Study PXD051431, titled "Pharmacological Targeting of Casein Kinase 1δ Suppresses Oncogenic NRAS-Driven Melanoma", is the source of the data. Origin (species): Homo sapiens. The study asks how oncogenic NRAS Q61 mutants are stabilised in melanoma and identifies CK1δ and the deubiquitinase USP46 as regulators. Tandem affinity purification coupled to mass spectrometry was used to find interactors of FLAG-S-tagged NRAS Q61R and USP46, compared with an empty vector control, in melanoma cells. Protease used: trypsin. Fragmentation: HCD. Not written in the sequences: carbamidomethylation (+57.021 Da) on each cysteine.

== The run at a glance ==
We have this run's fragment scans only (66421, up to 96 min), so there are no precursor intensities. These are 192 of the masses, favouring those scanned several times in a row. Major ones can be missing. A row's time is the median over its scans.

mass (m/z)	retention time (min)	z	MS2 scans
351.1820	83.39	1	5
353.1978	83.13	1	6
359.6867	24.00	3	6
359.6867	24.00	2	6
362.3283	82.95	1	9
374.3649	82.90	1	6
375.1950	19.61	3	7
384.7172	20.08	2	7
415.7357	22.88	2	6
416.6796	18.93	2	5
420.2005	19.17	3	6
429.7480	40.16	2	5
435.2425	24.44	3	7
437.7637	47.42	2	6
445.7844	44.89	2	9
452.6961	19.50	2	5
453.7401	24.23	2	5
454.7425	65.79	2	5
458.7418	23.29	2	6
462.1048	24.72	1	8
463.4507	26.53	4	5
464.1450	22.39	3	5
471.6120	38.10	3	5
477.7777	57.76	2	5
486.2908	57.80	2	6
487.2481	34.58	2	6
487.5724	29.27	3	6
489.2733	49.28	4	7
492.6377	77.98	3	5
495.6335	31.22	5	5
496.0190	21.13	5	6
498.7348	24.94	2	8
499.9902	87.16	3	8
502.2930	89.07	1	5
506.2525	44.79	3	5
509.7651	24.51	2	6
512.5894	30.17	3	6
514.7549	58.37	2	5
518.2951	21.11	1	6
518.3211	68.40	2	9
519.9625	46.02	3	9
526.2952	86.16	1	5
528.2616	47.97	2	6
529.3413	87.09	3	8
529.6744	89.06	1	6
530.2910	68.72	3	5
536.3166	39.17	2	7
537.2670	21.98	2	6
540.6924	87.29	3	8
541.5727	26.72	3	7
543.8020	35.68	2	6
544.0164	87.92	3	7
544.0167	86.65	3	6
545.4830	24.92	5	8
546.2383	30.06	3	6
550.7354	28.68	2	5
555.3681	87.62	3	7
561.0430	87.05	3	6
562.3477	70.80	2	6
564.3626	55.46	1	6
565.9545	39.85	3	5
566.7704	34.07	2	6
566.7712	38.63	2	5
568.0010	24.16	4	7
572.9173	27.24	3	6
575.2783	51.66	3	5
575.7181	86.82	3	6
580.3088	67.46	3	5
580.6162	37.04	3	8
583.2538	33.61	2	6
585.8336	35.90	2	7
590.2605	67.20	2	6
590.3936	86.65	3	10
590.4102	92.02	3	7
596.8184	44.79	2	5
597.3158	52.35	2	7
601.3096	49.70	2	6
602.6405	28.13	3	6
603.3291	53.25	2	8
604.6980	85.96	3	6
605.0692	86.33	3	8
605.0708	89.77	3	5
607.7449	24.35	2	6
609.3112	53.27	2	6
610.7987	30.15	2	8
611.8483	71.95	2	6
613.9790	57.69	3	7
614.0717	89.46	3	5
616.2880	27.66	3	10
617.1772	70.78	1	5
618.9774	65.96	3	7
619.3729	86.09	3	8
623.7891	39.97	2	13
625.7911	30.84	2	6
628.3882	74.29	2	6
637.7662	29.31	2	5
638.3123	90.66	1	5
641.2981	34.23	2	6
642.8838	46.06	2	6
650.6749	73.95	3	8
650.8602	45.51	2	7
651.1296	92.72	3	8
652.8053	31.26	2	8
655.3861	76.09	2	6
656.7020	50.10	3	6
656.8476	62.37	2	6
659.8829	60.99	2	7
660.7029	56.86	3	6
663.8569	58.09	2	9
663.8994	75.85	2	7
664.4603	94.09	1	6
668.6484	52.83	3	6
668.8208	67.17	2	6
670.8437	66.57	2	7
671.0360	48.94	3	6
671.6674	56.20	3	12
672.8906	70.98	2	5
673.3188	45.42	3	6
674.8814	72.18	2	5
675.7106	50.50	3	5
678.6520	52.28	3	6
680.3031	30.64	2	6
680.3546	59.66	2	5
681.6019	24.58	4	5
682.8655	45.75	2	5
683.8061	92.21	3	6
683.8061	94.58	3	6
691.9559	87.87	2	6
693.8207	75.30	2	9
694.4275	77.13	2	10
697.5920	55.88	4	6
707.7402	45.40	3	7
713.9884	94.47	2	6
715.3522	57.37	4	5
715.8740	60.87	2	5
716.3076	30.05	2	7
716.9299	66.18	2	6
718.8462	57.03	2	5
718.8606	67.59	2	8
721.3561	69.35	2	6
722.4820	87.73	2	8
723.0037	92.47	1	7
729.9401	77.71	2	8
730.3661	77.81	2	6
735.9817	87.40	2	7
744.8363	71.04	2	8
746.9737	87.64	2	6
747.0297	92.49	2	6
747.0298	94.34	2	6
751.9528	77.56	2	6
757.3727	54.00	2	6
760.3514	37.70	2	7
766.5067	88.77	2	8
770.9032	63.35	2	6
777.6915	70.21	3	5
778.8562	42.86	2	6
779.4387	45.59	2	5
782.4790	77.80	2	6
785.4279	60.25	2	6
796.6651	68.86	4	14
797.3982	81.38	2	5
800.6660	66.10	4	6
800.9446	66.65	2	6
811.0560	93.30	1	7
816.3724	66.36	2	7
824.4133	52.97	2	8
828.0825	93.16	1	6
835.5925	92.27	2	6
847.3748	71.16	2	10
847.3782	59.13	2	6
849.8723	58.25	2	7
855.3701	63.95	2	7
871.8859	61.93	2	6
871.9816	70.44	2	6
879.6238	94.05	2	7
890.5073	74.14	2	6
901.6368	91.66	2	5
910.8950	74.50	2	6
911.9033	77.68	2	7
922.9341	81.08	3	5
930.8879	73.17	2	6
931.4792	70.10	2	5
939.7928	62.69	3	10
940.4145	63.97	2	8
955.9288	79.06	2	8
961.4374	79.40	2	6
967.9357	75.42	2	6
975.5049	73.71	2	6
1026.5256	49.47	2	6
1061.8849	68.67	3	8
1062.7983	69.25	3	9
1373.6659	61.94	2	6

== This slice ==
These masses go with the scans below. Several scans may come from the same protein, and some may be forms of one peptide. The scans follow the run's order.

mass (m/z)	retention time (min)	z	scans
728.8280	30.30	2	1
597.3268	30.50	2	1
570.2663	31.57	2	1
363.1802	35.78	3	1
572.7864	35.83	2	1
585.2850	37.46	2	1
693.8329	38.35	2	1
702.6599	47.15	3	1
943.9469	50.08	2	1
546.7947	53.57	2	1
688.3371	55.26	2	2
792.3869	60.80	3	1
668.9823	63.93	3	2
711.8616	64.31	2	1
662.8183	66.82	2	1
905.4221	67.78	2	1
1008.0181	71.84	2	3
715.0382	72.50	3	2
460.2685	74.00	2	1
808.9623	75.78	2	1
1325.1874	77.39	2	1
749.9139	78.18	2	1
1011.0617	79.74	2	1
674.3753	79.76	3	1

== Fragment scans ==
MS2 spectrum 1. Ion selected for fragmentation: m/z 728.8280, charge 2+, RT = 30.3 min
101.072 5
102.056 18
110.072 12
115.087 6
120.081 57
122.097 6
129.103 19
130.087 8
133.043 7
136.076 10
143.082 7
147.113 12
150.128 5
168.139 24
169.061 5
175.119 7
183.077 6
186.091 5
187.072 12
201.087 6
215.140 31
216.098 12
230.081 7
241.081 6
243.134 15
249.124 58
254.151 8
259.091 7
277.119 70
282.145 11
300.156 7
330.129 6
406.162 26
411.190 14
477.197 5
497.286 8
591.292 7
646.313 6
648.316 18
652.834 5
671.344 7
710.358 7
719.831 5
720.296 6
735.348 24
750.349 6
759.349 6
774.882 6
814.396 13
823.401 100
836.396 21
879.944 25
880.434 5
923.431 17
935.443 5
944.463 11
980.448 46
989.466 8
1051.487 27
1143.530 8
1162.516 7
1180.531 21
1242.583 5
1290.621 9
Matched peaks: immonium E 102.056, immonium F 120.081, y1-H2O 129.103, y1-NH3 130.087, immonium C(cam) 133.043, y1 147.113, int(EA-H2O) 183.077, int(EA) 201.087, int(AGS) 216.098, int(EE-H2O) 241.081, a2 249.124, int(EE) 259.091, b2 277.119, int(EEA) 330.129, b3 406.162, b4 477.197, y5 591.292, y6 648.316, y7 735.348, y8 836.396, y9 923.431, y10 980.448, y11 1051.487, y12-H2O 1162.516, y12 1180.531
Suggested sequence: FEEAGSTSGGCNLK
Estimated confidence: near certain
Alternatives: none
From: Unconventional myosin-VI (MYO6, Q9UM54)

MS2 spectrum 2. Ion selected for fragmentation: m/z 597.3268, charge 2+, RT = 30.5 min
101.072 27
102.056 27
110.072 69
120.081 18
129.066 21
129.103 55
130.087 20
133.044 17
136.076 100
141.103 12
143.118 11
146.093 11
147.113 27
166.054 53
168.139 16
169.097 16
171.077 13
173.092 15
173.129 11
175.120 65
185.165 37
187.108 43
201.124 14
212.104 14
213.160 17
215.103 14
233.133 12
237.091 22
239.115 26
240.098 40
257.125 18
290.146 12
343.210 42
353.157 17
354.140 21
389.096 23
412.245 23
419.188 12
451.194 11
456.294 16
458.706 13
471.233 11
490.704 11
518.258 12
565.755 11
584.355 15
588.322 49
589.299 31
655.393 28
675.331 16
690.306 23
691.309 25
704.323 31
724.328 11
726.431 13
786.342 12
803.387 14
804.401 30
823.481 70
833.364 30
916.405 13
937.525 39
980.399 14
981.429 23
Matched peaks: a1 101.072, y1 175.120, b2-H2O 239.115, b2-NH3 240.098, b2 257.125, y3 343.210, b3-H2O 353.157, b3-NH3 354.140, y8++ 412.245, b4-NH3 451.194, y4 456.294, y5 584.355, precursor-H2O++ 588.322, y6 655.393, y7 726.431, y8 823.481, y9 937.525
Suggested sequence: QQNPAAQIPAR
Estimated confidence: near certain
Alternatives: none
From: Unconventional myosin-VI (MYO6, Q9UM54)

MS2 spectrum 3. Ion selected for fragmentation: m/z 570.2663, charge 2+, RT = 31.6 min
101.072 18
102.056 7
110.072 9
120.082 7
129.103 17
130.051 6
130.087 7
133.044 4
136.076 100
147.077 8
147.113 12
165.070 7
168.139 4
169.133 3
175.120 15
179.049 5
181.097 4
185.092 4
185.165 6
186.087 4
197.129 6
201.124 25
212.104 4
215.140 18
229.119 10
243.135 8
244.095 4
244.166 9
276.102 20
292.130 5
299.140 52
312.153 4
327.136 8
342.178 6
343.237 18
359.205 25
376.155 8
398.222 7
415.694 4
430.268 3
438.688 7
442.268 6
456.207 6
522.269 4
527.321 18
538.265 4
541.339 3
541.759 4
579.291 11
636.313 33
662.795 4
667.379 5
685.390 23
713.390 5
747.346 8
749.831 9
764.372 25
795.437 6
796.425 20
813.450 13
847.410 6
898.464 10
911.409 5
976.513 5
Matched peaks: immonium Q 101.072, immonium Y 136.076, y1 175.120, a2 201.124, b2 229.119, y3-NH3 342.178, y3 359.205, b3 376.155, y8++ 456.207, y4 522.269, precursor-CH4SO++ 538.265, y5 579.291, y6 636.313, y7-NH3 747.346, y7 764.372, y8-CH4SO 847.410, y8 911.409
Suggested sequence: DLM(+15.99)QGGYPSR
Estimated confidence: near certain
Alternatives: none
From: Unconventional myosin-VI (MYO6, Q9UM54)

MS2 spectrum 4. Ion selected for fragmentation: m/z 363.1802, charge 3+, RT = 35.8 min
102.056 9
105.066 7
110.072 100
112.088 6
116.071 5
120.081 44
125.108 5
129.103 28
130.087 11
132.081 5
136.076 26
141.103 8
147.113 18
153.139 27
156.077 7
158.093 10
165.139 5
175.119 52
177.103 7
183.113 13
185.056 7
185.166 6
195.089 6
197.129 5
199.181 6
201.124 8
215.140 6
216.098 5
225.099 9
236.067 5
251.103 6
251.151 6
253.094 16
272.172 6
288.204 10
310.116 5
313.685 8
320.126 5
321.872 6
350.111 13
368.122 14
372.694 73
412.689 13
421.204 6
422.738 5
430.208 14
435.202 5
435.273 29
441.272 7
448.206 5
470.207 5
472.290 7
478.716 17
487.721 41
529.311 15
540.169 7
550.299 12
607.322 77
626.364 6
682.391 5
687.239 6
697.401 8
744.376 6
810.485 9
Matched peaks: immonium H 110.072, immonium R-NH3 112.088, immonium F 120.081, y1-NH3 158.093, y1 175.119, int(HG) 195.089, a2 201.124, int(DH-CO) 225.099, int(DH) 253.094, y2 288.204, int(DHG) 310.116, int(GDF) 320.126, int(DDH) 368.122, y6++ 372.694, y7-H2O++ 421.204, y7++ 430.208, y3 435.273, b8-H2O++ 448.206, y8-H2O++ 478.716, y8++ 487.721, y4 550.299, y5 607.322, y6 744.376
Suggested sequence: LDDHGDFIR
Estimated confidence: near certain
Alternatives: none
From: Unconventional myosin-VI (MYO6, Q9UM54)

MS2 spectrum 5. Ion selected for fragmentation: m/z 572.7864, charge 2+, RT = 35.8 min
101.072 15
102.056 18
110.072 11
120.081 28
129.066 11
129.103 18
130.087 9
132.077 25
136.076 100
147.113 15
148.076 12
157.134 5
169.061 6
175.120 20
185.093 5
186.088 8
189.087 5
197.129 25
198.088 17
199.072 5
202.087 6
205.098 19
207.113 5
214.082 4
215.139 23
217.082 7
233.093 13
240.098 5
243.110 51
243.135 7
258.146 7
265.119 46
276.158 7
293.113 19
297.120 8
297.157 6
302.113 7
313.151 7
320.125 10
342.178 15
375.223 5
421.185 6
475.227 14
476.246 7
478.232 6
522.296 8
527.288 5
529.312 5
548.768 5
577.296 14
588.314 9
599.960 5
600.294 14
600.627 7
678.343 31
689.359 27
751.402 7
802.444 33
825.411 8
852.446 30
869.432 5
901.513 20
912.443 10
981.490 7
Matched peaks: immonium Q 101.072, immonium E 102.056, immonium F 120.081, y1-H2O 129.103, y1-NH3 130.087, immonium Y 136.076, y1 147.113, y2-H2O 258.146, a2 265.119, y2 276.158, b2 293.113, y3 375.223, int(TTQF) 478.232, y4 522.296, y6 751.402, y7 852.446, y8 981.490
Suggested sequence: YETTQFVEK
Estimated confidence: near certain
Alternatives: none
From: Unconventional myosin-VI (MYO6, Q9UM54)

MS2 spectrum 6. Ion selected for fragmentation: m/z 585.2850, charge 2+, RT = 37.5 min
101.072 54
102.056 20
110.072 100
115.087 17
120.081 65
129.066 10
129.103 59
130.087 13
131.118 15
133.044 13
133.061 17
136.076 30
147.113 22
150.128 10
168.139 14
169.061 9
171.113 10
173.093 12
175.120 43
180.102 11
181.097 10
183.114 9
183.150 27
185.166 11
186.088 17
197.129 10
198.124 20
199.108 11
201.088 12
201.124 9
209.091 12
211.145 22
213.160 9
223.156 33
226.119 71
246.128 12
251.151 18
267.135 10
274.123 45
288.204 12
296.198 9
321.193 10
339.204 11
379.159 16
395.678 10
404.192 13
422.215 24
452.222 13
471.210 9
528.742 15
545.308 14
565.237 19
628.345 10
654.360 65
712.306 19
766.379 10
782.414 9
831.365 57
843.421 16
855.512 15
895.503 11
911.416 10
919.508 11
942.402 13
Matched peaks: immonium Q 101.072, y1-H2O 102.056, immonium H 110.072, immonium F 120.081, a2 183.150, b2 211.145, y2 267.135, b3-H2O 321.193, b3 339.204, y3 404.192, b8++ 452.222, y8-H2O++ 471.210, y9++ 528.742, int(PSDQH) 565.237, int(PSDQHF) 712.306, b7 766.379, y7 831.365, y8-NH3 942.402
Suggested sequence: LPQPSDQHFT
Estimated confidence: near certain
Alternatives: none
From: Unconventional myosin-VI (MYO6, Q9UM54)

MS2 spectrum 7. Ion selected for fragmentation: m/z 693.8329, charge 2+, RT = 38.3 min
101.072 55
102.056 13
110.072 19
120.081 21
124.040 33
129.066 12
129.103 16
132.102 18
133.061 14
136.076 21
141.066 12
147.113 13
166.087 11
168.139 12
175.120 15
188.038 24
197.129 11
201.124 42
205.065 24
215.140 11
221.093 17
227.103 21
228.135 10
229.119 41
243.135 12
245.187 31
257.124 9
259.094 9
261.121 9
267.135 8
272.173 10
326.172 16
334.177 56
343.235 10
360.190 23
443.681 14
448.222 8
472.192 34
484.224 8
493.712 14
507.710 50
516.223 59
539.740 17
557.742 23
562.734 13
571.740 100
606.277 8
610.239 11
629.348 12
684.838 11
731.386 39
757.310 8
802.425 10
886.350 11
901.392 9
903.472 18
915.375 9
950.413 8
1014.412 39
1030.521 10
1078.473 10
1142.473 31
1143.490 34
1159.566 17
Matched peaks: immonium Q 101.072, immonium E 102.056, immonium H 110.072, immonium F 120.081, y1 132.102, a2 221.093, y2 245.187, int(GAQ) 257.124, b7++ 443.681, b8++ 472.192, b9++ 507.710, b10-H2O++ 562.734, b10++ 571.740, b5 610.239, b6 757.310, b7 886.350, b9-CH4SO 950.413, b9 1014.412, b10-CH4SO 1078.473, b10 1142.473
Suggested sequence: M(+15.99)TSHHFEGAQIL
Estimated confidence: near certain
Alternatives: none
From: Unconventional myosin-VI (MYO6, Q9UM54)

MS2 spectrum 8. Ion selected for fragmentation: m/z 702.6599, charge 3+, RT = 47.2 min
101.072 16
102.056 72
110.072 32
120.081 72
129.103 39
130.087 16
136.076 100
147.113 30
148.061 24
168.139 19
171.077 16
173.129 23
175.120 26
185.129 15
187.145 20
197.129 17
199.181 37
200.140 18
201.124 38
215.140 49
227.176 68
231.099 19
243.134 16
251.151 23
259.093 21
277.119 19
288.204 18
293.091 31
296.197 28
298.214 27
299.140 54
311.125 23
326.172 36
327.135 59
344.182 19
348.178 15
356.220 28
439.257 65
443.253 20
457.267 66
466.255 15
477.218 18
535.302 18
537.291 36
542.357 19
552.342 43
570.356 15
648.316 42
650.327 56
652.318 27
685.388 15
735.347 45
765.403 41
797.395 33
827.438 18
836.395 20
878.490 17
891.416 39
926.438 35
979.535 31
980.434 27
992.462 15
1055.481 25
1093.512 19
Compared with scan 1, the neutral mass is about 649.32 Da heavier. Recurring here: that scan's y1, y6, y7 and y8. Moved by the same mass: scan 1's b2 to 926.438 (b8 here), b3 to 1055.481 (b9 here).
Matched peaks: immonium E 102.056, immonium H 110.072, immonium F 120.081, y1-H2O 129.103, y1-NH3 130.087, y1 147.113, b2 251.151, b5 535.302, y6 648.316, b6 650.327, y7 735.347, b7 797.395, y8 836.395, b8 926.438, b9 1055.481
Suggested sequence: HLGNIDFEEAGSTSGGCNLK
Estimated confidence: near certain
Alternatives: none
From: Unconventional myosin-VI (MYO6, Q9UM54)

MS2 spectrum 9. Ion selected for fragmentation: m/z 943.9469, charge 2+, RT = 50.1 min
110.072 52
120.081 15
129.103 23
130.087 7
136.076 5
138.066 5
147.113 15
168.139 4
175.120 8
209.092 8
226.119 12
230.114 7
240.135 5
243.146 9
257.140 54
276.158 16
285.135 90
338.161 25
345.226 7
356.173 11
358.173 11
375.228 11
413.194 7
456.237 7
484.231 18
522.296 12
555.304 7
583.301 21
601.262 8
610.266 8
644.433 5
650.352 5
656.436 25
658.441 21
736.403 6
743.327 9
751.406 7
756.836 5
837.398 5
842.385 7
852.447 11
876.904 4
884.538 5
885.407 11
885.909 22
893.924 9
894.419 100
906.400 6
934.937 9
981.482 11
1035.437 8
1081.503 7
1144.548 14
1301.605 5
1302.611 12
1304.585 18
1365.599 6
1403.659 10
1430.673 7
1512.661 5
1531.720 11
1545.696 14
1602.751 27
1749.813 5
Relative to scan 5, the neutral mass is about 742.32 Da heavier. The peaks in common include that scan's y1, y2, y3, y4, y6, y7 and y8. Moved by the same mass: scan 5's b2 to 1035.437 (b9 here).
Matched peaks: immonium H 110.072, immonium F 120.081, y1-H2O 129.103, y1-NH3 130.087, immonium Y 136.076, y1 147.113, int(TQ) 230.114, a2 257.140, y2 276.158, b2 285.135, b3-H2O 338.161, b3 356.173, y3 375.228, b4 413.194, a5 456.237, b5 484.231, y4 522.296, a6 555.304, b6 583.301, b11-H2O++ 610.266, y5 650.352, b7 743.327, y6 751.406, b13++ 756.836, y7 852.447, b8 906.400, precursor-H2O++ 934.937, y8 981.482, b9 1035.437, y9 1144.548, y10 1304.585, b12 1365.599, y11 1403.659, b13 1512.661, y13 1531.720, y14 1602.751, y15 1749.813
Suggested sequence: HFAGAVCYETTQFVEK
Estimated confidence: near certain
Alternatives: none
From: Unconventional myosin-VI (MYO6, Q9UM54)

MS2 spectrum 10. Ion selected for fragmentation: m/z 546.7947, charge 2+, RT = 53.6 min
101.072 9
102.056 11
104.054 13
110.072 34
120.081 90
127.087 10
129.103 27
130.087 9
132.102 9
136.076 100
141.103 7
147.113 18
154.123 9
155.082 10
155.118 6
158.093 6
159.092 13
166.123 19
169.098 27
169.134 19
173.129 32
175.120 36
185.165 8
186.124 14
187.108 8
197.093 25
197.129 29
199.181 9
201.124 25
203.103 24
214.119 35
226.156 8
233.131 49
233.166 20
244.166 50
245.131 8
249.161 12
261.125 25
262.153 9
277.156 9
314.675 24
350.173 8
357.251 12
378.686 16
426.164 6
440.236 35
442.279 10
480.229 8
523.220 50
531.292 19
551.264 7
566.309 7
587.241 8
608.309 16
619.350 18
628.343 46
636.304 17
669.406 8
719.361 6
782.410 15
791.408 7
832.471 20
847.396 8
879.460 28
Matched peaks: immonium F 120.081, y1-H2O 129.103, y1-NH3 130.087, immonium Y 136.076, y1 147.113, a2 186.124, b2-NH3 197.093, b2 214.119, y2-H2O 226.156, y2 244.166, y3 357.251, int(YFD) 426.164, y7++ 440.236, int(PYFD) 523.220, y5 619.350, int(PYFDI) 636.304, y6 782.410, y7 879.460
Suggested sequence: VNPYFDIPK
Estimated confidence: near certain
Alternatives: none
From: Unconventional myosin-VI (MYO6, Q9UM54)

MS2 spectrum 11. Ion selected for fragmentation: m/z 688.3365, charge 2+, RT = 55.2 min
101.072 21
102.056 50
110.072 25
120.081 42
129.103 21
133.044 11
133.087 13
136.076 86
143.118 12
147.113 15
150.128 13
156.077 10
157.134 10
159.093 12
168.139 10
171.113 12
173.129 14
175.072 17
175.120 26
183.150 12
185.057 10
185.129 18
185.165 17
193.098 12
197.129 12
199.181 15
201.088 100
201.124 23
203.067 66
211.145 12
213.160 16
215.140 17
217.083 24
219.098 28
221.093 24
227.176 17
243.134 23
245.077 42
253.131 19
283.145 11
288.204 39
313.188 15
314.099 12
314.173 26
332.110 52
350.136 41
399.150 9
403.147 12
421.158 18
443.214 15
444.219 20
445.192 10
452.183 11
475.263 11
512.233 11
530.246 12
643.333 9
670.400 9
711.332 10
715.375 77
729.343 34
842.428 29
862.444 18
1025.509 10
Matched peaks: immonium Q 101.072, immonium E 102.056, a2 157.134, b2 185.129, y2-H2O 201.088, y2 219.098, b3 313.188, int(SDE-H2O) 314.099, int(AEL) 314.173, int(SDE) 332.110, y4-H2O 403.147, y4 421.158, int(EAEL) 443.214, int(ISDE) 445.192, b5-NH3 512.233, b7-H2O 711.332, b7 729.343, b8 842.428, b10-NH3 1025.509
Suggested sequence: IAQSEAELISDEA
Estimated confidence: near certain
Alternatives: none
From: Unconventional myosin-VI (MYO6, Q9UM54)

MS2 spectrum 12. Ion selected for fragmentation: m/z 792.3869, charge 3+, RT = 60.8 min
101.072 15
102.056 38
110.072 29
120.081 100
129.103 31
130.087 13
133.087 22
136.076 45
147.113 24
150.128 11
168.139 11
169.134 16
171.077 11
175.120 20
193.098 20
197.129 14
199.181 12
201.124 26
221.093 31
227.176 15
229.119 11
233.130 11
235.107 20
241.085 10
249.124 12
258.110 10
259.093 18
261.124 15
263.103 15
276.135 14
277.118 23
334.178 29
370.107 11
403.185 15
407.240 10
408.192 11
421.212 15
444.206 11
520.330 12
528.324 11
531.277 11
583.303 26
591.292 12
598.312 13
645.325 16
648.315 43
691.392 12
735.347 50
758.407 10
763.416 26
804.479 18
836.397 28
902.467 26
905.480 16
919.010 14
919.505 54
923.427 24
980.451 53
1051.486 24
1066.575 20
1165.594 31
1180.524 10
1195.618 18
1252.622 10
Against scan 8, this peptide measures about 269.18 Da heavier. The peaks in common include that scan's y1, y6, y7 and y8. Shifted by that mass: scan 8's b2 to 520.330 (b5 here), b5 to 804.479 (b8 here), b6 to 919.505 (b9 here), b7 to 1066.575 (b10 here), b8 to 1195.618 (b11 here).
Matched peaks: immonium E 102.056, immonium H 110.072, immonium F 120.081, a2 129.103, y1-NH3 130.087, y1 147.113, int(ID-CO) 201.124, int(ID) 229.119, int(DF-CO) 235.107, int(EE-H2O) 241.085, int(FE-CO) 249.124, int(EAG) 258.110, int(EE) 259.093, int(DF) 263.103, int(FE) 277.118, b4 407.240, b5 520.330, y5 591.292, b11++ 598.312, y6 648.315, b7 691.392, y7 735.347, b8 804.479, y8 836.397, b9-NH3 902.467, b9 919.505, y9 923.427, y10 980.451, y11 1051.486, b10 1066.575, y12 1180.524, b11 1195.618
Suggested sequence: GVLHLGNIDFEEAGSTSGGCNLK
Estimated confidence: near certain
Alternatives: none
From: Unconventional myosin-VI (MYO6, Q9UM54)

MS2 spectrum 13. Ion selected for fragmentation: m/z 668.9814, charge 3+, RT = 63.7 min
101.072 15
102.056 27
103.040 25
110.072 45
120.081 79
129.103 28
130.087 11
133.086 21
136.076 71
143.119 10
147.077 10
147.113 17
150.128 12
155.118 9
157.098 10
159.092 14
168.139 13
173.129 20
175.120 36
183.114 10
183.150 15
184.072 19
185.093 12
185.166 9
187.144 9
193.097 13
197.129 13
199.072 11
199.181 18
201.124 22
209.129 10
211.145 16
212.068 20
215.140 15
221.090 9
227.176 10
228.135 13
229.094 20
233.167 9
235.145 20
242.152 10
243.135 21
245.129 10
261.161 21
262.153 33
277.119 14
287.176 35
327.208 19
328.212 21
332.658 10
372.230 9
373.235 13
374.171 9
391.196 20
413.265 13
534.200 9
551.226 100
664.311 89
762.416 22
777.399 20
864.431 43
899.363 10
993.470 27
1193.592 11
Matched peaks: immonium E 102.056, immonium H 110.072, y1 175.120, b2-NH3 212.068, b2 229.094, y2-NH3 245.129, y2 262.153, y5++ 332.658, y3-NH3 374.171, y3 391.196, y4-NH3 534.200, y4 551.226, y5 664.311, y6 777.399, y7 864.431, b8 899.363, y8 993.470, y10 1193.592
Suggested sequence: NNDALHM(+15.99)SLESLICESR
Estimated confidence: near certain
Alternatives: none
From: Unconventional myosin-VI (MYO6, Q9UM54)

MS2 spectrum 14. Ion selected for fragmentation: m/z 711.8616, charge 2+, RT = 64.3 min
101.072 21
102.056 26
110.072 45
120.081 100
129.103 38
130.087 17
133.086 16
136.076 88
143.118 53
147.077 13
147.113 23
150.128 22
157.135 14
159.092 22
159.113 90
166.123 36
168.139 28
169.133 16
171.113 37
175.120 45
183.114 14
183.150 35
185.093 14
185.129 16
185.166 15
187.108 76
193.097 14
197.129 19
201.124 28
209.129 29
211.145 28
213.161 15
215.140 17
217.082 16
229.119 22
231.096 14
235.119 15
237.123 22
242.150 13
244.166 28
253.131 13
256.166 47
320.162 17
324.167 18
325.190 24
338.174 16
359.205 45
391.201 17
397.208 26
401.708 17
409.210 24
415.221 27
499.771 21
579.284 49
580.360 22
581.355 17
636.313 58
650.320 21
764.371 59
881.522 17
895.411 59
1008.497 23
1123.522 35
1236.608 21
Against scan 3, the neutral mass is about 283.19 Da heavier. Shared peaks include that scan's y1, y3, y5, y6 and y7.
Matched peaks: immonium Q 101.072, immonium Y 136.076, a2 159.113, y1 175.120, b2 187.108, y3 359.205, b4-H2O 397.208, b4 415.221, y5 579.284, y6 636.313, y7 764.371, y8 895.411, y9 1008.497, y10 1123.522, y11 1236.608
Suggested sequence: SVLDLMQGGYPSR
Estimated confidence: near certain
Alternatives: none
From: Unconventional myosin-VI (MYO6, Q9UM54)

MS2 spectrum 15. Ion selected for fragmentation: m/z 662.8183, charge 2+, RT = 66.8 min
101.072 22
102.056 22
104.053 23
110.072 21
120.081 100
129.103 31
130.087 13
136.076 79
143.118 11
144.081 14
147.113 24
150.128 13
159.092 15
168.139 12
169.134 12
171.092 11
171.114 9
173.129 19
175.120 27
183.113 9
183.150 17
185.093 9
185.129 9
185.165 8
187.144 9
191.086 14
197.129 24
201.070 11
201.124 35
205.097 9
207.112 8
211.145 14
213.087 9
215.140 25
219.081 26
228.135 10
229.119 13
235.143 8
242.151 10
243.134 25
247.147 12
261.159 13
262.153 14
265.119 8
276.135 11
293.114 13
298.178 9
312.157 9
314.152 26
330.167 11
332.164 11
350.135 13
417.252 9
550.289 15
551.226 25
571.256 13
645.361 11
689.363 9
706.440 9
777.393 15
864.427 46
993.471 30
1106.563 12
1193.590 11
Relative to scan 13, the neutral mass is about 680.30 Da lighter. The peaks in common include scan 13's y1, y2, y4, y6, y7, y8 and y10.
Matched peaks: immonium E 102.056, immonium M 104.053, y1 175.120, a2 191.086, b2-H2O 201.070, b2 219.081, y2 262.153, int(SLE-H2O) 312.157, b3-H2O 314.152, int(SLE) 330.167, b3 332.164, y4 551.226, y6 777.393, y7 864.427, y8 993.471, y9 1106.563, y10 1193.590
Suggested sequence: MSLESLICESR
Estimated confidence: near certain
Alternatives: none
From: Unconventional myosin-VI (MYO6, Q9UM54)

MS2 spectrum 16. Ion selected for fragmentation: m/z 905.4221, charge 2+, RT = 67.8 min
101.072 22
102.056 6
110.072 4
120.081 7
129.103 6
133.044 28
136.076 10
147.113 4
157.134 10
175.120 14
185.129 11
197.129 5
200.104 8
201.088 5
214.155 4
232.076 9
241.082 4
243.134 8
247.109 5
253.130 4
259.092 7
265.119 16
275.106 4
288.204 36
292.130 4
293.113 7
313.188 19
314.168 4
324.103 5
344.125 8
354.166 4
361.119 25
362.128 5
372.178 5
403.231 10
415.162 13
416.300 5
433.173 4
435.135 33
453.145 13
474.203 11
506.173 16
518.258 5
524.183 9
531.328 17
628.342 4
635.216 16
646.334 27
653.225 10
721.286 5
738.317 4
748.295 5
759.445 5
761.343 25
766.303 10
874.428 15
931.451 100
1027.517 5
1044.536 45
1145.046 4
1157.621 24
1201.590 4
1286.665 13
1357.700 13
Matched peaks: immonium Q 101.072, a1 102.056, immonium C(cam) 133.044, immonium Y 136.076, y1 175.120, int(AE) 201.088, int(CA) 232.076, int(EL) 243.134, a2 265.119, b2-H2O 275.106, y2 288.204, b2 293.113, int(YC) 324.103, int(CAE) 361.119, y3 403.231, b3-H2O 435.135, b3 453.145, int(CAEL) 474.203, b4-H2O 506.173, y4 518.258, b4 524.183, b5-H2O 635.216, b5 653.225, a6 738.317, b6-H2O 748.295, y6 761.343, b6 766.303, y7 874.428, y8 931.451, y9-NH3 1027.517, y9 1044.536, y10 1157.621, y11 1286.665, y12 1357.700
Suggested sequence: EYCAELLGLDQDDLR
Estimated confidence: near certain
Alternatives: none
From: Unconventional myosin-VI (MYO6, Q9UM54)

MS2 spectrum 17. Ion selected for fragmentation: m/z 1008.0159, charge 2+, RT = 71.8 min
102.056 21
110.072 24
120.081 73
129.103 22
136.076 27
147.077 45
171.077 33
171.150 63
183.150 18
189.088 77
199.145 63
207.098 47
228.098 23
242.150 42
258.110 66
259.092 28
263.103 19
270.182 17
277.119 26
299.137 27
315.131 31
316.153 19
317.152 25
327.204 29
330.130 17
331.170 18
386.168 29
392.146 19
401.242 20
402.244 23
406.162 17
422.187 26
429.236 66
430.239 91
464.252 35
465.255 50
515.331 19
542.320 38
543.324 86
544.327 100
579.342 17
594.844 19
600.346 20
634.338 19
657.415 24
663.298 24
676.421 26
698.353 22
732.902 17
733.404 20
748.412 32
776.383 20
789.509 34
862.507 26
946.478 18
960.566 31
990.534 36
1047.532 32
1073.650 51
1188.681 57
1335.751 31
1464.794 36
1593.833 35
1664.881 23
Matched peaks: immonium E 102.056, immonium H 110.072, immonium F 120.081, a2 171.150, y2-H2O 189.088, b2 199.145, y2 207.098, int(EAG) 258.110, b3 270.182, b4 327.204, int(EEA) 330.130, int(DFE) 392.146, int(FEE) 406.162, y5 422.187, b12++ 594.844, b7 676.421, b14++ 732.902, b14++ M+1 733.404, b8 789.509, b19-H2O++ 946.478, b10 960.566, b11 1073.650, b12 1188.681, b13 1335.751, b14 1464.794, b15 1593.833, b16 1664.881
Suggested sequence: VVAGVLHLGNIDFEEAGSTS
Estimated confidence: near certain
Alternatives: none
From: Unconventional myosin-VI (MYO6, Q9UM54)

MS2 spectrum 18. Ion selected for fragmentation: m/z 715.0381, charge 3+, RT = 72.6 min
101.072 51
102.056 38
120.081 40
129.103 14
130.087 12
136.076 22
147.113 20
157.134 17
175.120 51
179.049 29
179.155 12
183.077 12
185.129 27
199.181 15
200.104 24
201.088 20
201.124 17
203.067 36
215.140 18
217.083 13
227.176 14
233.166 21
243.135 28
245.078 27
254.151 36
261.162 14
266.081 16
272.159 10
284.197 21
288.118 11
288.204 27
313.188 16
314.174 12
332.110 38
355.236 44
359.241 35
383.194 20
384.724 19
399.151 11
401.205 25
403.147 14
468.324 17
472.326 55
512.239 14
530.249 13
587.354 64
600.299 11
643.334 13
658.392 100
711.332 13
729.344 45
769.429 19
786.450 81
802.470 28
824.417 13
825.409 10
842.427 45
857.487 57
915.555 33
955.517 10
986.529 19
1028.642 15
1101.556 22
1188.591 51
Relative to scan 11, this peptide measures about 767.43 Da heavier. The peaks in common include scan 11's b2, b3, b7 and b8. Moved by the same mass: that scan's y2 to 986.529 (y9 here), y4 to 1188.591 (y11 here).
Matched peaks: immonium Q 101.072, immonium E 102.056, a2 157.134, y1 175.120, int(EA-H2O) 183.077, b2 185.129, int(LI-CO) 199.181, int(AQ) 200.104, int(EA) 201.088, int(IS) 201.124, int(SD) 203.067, int(EL-CO) 215.140, int(SE) 217.083, int(LI) 227.176, int(EL) 243.135, int(DE) 245.078, int(SEA) 288.118, y2 288.204, b3 313.188, int(AEL) 314.174, int(SDE) 332.110, y3 359.241, b4-NH3 383.194, y7-H2O++ 384.724, int(SDEA) 403.147, y4 472.326, b5-NH3 512.239, y5 587.354, b6 600.299, y6 658.392, b7-H2O 711.332, b7 729.344, y7-NH3 769.429, y7 786.450, b8-H2O 824.417, b8-NH3 825.409, b8 842.427, y8 857.487, b9 955.517, y9 986.529, y10 1101.556, y11 1188.591
Suggested sequence: IAQSEAELISDEAQADLALR
Estimated confidence: near certain
Alternatives: none
From: Unconventional myosin-VI (MYO6, Q9UM54)

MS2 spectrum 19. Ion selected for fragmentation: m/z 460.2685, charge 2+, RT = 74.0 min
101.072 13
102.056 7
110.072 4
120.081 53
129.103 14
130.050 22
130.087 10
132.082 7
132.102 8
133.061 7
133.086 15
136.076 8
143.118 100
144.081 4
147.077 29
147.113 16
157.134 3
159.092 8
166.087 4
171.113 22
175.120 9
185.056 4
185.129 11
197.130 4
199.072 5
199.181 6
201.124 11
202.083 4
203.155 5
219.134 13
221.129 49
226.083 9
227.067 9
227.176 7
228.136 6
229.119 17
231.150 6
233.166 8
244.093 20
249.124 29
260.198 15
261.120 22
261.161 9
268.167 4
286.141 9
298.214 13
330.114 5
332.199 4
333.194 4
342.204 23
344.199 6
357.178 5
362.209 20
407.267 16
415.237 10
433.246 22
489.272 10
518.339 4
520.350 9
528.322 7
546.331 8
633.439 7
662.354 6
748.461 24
Matched peaks: immonium Q 101.072, immonium F 120.081, y1-NH3 130.050, y1 147.077, a2 221.129, y2-NH3 244.093, b2 249.124, y2 261.120, int(LAL) 298.214, int(FLA) 332.199, b3-H2O 344.199, y3-NH3 357.178, b3 362.209, b4-H2O 415.237, b4 433.246, a5 518.339, b5-H2O 528.322, b5 546.331
Suggested sequence: TFLALINQ
Estimated confidence: near certain
Alternatives: none
From: Unconventional myosin-VI (MYO6, Q9UM54)

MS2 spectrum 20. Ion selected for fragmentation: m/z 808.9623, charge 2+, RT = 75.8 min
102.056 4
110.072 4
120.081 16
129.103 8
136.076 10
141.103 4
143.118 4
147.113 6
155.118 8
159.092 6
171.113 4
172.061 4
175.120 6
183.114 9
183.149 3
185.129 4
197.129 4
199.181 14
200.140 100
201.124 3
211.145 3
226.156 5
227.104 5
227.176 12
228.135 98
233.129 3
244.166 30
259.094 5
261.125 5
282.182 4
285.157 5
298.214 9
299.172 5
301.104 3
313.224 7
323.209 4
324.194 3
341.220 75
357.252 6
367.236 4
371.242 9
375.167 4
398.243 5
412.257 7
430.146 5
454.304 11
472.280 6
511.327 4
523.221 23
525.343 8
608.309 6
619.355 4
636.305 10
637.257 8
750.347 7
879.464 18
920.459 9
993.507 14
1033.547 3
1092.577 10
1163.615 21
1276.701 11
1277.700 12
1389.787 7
Compared with scan 10, this peptide measures about 524.34 Da heavier. Shared peaks include that scan's y1, y2, y3 and y7.
Matched peaks: immonium F 120.081, y1-H2O 129.103, immonium Y 136.076, int(AV-CO) 143.118, y1 147.113, int(AV) 171.113, int(IP-CO) 183.149, int(IA) 185.129, int(IL-CO) 199.181, a2 200.140, int(IP) 211.145, y2-H2O 226.156, int(IL) 227.176, b2 228.135, int(PY-CO) 233.129, y2 244.166, int(PY) 261.125, int(AVN) 285.157, int(LIA) 298.214, a3 313.224, b3-H2O 323.209, b3-NH3 324.194, b3 341.220, y3 357.252, int(NPY) 375.167, int(IAVN) 398.243, b4 454.304, y4 472.280, int(PYFD) 523.221, b5 525.343, int(PYFDI) 636.305, y7 879.464, y8 993.507, y9 1092.577, y10 1163.615, y11 1276.701, y11 M+1 1277.700, y12 1389.787
Suggested sequence: NILIAVNPYFDIPK
Estimated confidence: near certain
Alternatives: none
From: Unconventional myosin-VI (MYO6, Q9UM54)

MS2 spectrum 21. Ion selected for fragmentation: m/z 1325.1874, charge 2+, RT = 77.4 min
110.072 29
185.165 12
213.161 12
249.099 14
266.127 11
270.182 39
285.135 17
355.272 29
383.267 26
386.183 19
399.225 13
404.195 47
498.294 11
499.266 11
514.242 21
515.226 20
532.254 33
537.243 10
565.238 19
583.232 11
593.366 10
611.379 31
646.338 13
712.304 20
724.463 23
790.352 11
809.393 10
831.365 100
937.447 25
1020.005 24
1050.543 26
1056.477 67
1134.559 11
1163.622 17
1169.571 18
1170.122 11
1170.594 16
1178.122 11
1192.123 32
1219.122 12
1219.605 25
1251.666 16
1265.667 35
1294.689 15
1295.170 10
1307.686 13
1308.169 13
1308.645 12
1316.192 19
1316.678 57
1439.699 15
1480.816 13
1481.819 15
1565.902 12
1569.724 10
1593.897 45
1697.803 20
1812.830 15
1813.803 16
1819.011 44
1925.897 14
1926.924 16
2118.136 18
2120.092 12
Relative to scan 6, this peptide measures about 1479.80 Da heavier. Recurring here: scan 6's y3 and y7. Shifted by that mass, divided by the ion's charge: that scan's b3 to 1819.011 (b16 here), b8++ to 1192.123 (b21++ here).
Matched peaks: immonium H 110.072, a2 185.165, b2 213.161, int(QH) 266.127, b3 270.182, int(HF) 285.135, a4 355.272, b4 383.267, y3-H2O 386.183, int(GILD) 399.225, y3 404.195, y4-H2O 514.242, y4-NH3 515.226, y4 532.254, int(PSDQH) 565.238, b6-H2O 593.366, b6 611.379, int(PSDQHF) 712.304, b7 724.463, y7 831.365, y17++ 1020.005, b19-H2O++ 1050.543, y9 1056.477, y10 1169.571, b21++ 1192.123, y21++ 1219.122, b22++ 1265.667, b12-NH3 1307.686, y11-NH3 1308.645, precursor-H2O++ 1316.192, precursor-NH3++ 1316.678, y12 1439.699, b13 1480.816, b13 M+1 1481.819, a14 1565.902, b14 1593.897, y14 1697.803, y15 1812.830, b16 1819.011, y16 1925.897, b19 2118.136
Suggested sequence: LVGILDILDEENRLPQPSDQHFT
Estimated confidence: near certain
Alternatives: none
From: Unconventional myosin-VI (MYO6, Q9UM54)

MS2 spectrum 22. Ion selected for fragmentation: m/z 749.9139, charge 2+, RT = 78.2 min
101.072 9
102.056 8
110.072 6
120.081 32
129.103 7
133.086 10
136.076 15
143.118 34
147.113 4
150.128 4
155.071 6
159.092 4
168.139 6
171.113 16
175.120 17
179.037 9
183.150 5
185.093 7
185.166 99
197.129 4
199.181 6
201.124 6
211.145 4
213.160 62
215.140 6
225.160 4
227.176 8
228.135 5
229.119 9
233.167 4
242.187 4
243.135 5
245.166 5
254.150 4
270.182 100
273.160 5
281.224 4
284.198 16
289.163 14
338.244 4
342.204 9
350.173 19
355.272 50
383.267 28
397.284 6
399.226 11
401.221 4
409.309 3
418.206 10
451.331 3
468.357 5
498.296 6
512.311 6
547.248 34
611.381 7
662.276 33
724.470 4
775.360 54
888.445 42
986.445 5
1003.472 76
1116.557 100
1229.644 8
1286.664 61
Compared with scan 21, this peptide measures about 1150.55 Da lighter. Recurring here: that scan's b2, b3, b4, b6 and b7. Shifted by that mass: scan 21's y14 to 547.248 (y4 here), y15 to 662.276 (y5 here), y16 to 775.360 (y6 here).
Matched peaks: immonium E 102.056, int(GI-CO) 143.118, int(GI) 171.113, y1 175.120, a2 185.166, int(IL-CO) 199.181, int(LD-CO) 201.124, b2 213.160, int(IL) 227.176, int(LD) 229.119, a3 242.187, b3 270.182, int(GIL) 284.198, y2 289.163, int(ILD) 342.204, a4 355.272, b4 383.267, int(GILD) 399.226, y3 418.206, y4 547.248, b6 611.381, y5 662.276, b7 724.470, y6 775.360, y7 888.445, y8-NH3 986.445, y8 1003.472, y9 1116.557, y10 1229.644, y11 1286.664
Suggested sequence: LVGILDILDEENR
Estimated confidence: near certain
Alternatives: none
From: Unconventional myosin-VI (MYO6, Q9UM54)

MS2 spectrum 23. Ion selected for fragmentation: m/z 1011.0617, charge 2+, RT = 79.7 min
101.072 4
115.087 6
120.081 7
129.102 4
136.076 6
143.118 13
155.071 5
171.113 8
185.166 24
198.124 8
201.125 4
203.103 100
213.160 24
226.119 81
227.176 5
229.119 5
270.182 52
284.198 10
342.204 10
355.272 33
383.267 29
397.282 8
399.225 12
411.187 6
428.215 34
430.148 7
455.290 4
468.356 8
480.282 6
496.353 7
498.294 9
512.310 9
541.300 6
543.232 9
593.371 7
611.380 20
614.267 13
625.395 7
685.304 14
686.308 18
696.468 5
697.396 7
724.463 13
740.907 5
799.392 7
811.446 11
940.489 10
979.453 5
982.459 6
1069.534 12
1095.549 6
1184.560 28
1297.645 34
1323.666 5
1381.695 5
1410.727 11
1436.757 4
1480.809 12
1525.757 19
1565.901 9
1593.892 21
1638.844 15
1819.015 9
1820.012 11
Compared with scan 22, the neutral mass is about 522.30 Da heavier. The peaks in common include scan 22's b2, b3, b4, b6 and b7. Shifted by that mass: scan 22's y2 to 811.446 (y7 here), y3 to 940.489 (y8 here), y4 to 1069.534 (y9 here), y5 to 1184.560 (y10 here), y6 to 1297.645 (y11 here).
Matched peaks: immonium Q 101.072, int(GI-CO) 143.118, int(GI) 171.113, a2 185.166, int(PQ-CO) 198.124, int(LD-CO) 201.125, y2 203.103, b2 213.160, int(PQ) 226.119, int(IL) 227.176, int(LD) 229.119, b3 270.182, int(GIL) 284.198, int(ILD) 342.204, a4 355.272, b4 383.267, int(GILD) 399.225, y4-NH3 411.187, y4 428.215, int(ILDI) 455.290, a5 468.356, b5 496.353, y5 541.300, b6-H2O 593.371, b6 611.380, a7 696.468, y6 697.396, b7 724.463, b13++ 740.907, y7 811.446, y8 940.489, y9 1069.534, y10 1184.560, y11 1297.645, y12 1410.727, b13 1480.809, y13 1525.757, a14 1565.901, b14 1593.892, y14 1638.844, b16 1819.015, b16 M+1 1820.012
Suggested sequence: LVGILDILDEENRLPQPS
Estimated confidence: near certain
Alternatives: none
From: Unconventional myosin-VI (MYO6, Q9UM54)

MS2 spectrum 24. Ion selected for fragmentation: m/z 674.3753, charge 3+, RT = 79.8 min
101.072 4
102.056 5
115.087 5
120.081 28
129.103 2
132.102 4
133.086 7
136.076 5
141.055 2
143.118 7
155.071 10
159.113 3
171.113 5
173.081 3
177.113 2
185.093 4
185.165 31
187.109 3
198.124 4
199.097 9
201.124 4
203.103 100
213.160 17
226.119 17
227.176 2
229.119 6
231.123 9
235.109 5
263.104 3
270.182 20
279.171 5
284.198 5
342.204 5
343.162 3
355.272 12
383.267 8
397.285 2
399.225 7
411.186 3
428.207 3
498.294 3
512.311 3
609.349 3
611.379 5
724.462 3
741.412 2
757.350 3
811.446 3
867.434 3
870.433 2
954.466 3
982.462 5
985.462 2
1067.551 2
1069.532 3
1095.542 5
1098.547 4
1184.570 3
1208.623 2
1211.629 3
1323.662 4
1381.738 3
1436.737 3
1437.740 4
The same neutral mass as scan 23, in a different charge state and at about the same time. The peaks in common include scan 23's b2, b3, b4, b6, b7, y2, y7 and y9.
Matched peaks: immonium Q 101.072, immonium E 102.056, int(GI-CO) 143.118, int(GI) 171.113, y2-H2O 185.093, a2 185.165, int(PQ-CO) 198.124, int(LD-CO) 201.124, y2 203.103, b2 213.160, int(PQ) 226.119, int(IL) 227.176, int(LD) 229.119, b3 270.182, int(GIL) 284.198, int(ILD) 342.204, a4 355.272, b4 383.267, int(GILD) 399.225, y4-NH3 411.186, b6 611.379, b7 724.462, y7 811.446, y9 1069.532
Suggested sequence: LVGILDILDEENRLPQPS
Estimated confidence: near certain
Alternatives: none
From: Unconventional myosin-VI (MYO6, Q9UM54)

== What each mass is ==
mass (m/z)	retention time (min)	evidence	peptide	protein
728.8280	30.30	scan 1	FEEAGSTSGGCNLK	MYO6
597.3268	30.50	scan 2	QQNPAAQIPAR	MYO6
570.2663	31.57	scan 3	DLM(+15.99)QGGYPSR	MYO6
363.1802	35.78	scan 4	LDDHGDFIR	MYO6
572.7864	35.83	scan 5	YETTQFVEK	MYO6
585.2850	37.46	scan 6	LPQPSDQHFT	MYO6
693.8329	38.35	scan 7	M(+15.99)TSHHFEGAQIL	MYO6
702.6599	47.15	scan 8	HLGNIDFEEAGSTSGGCNLK	MYO6
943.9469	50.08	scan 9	HFAGAVCYETTQFVEK	MYO6
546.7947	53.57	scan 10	VNPYFDIPK	MYO6
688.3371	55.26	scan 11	IAQSEAELISDEA	MYO6
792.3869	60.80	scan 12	GVLHLGNIDFEEAGSTSGGCNLK	MYO6
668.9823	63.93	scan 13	NNDALHM(+15.99)SLESLICESR	MYO6
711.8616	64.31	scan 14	SVLDLMQGGYPSR	MYO6
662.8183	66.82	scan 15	MSLESLICESR	MYO6
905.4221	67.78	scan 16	EYCAELLGLDQDDLR	MYO6
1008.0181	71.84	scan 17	VVAGVLHLGNIDFEEAGSTS	MYO6
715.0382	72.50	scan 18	IAQSEAELISDEAQADLALR	MYO6
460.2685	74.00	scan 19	TFLALINQ	MYO6
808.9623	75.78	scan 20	NILIAVNPYFDIPK	MYO6
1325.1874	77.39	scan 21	LVGILDILDEENRLPQPSDQHFT	MYO6
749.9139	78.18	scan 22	LVGILDILDEENR	MYO6
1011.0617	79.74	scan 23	LVGILDILDEENRLPQPS	MYO6
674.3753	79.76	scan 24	LVGILDILDEENRLPQPS	MYO6

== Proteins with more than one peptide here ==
- Scans 1, 2, 3, 4, 5, 6, 7, 8, 9, 10, 11, 12, 13, 14, 15, 16, 17, 18, 19, 20, 21, 22, 23 and 24: 23 peptides of Unconventional myosin-VI (MYO6, Q9UM54). These scans cover residues 40-47, 92-105, 311-319, 340-365, 373-387, 522-544, 581-613, 675-686, 696-708, 1016-1035 and 1157-1167 of its 1294 residues.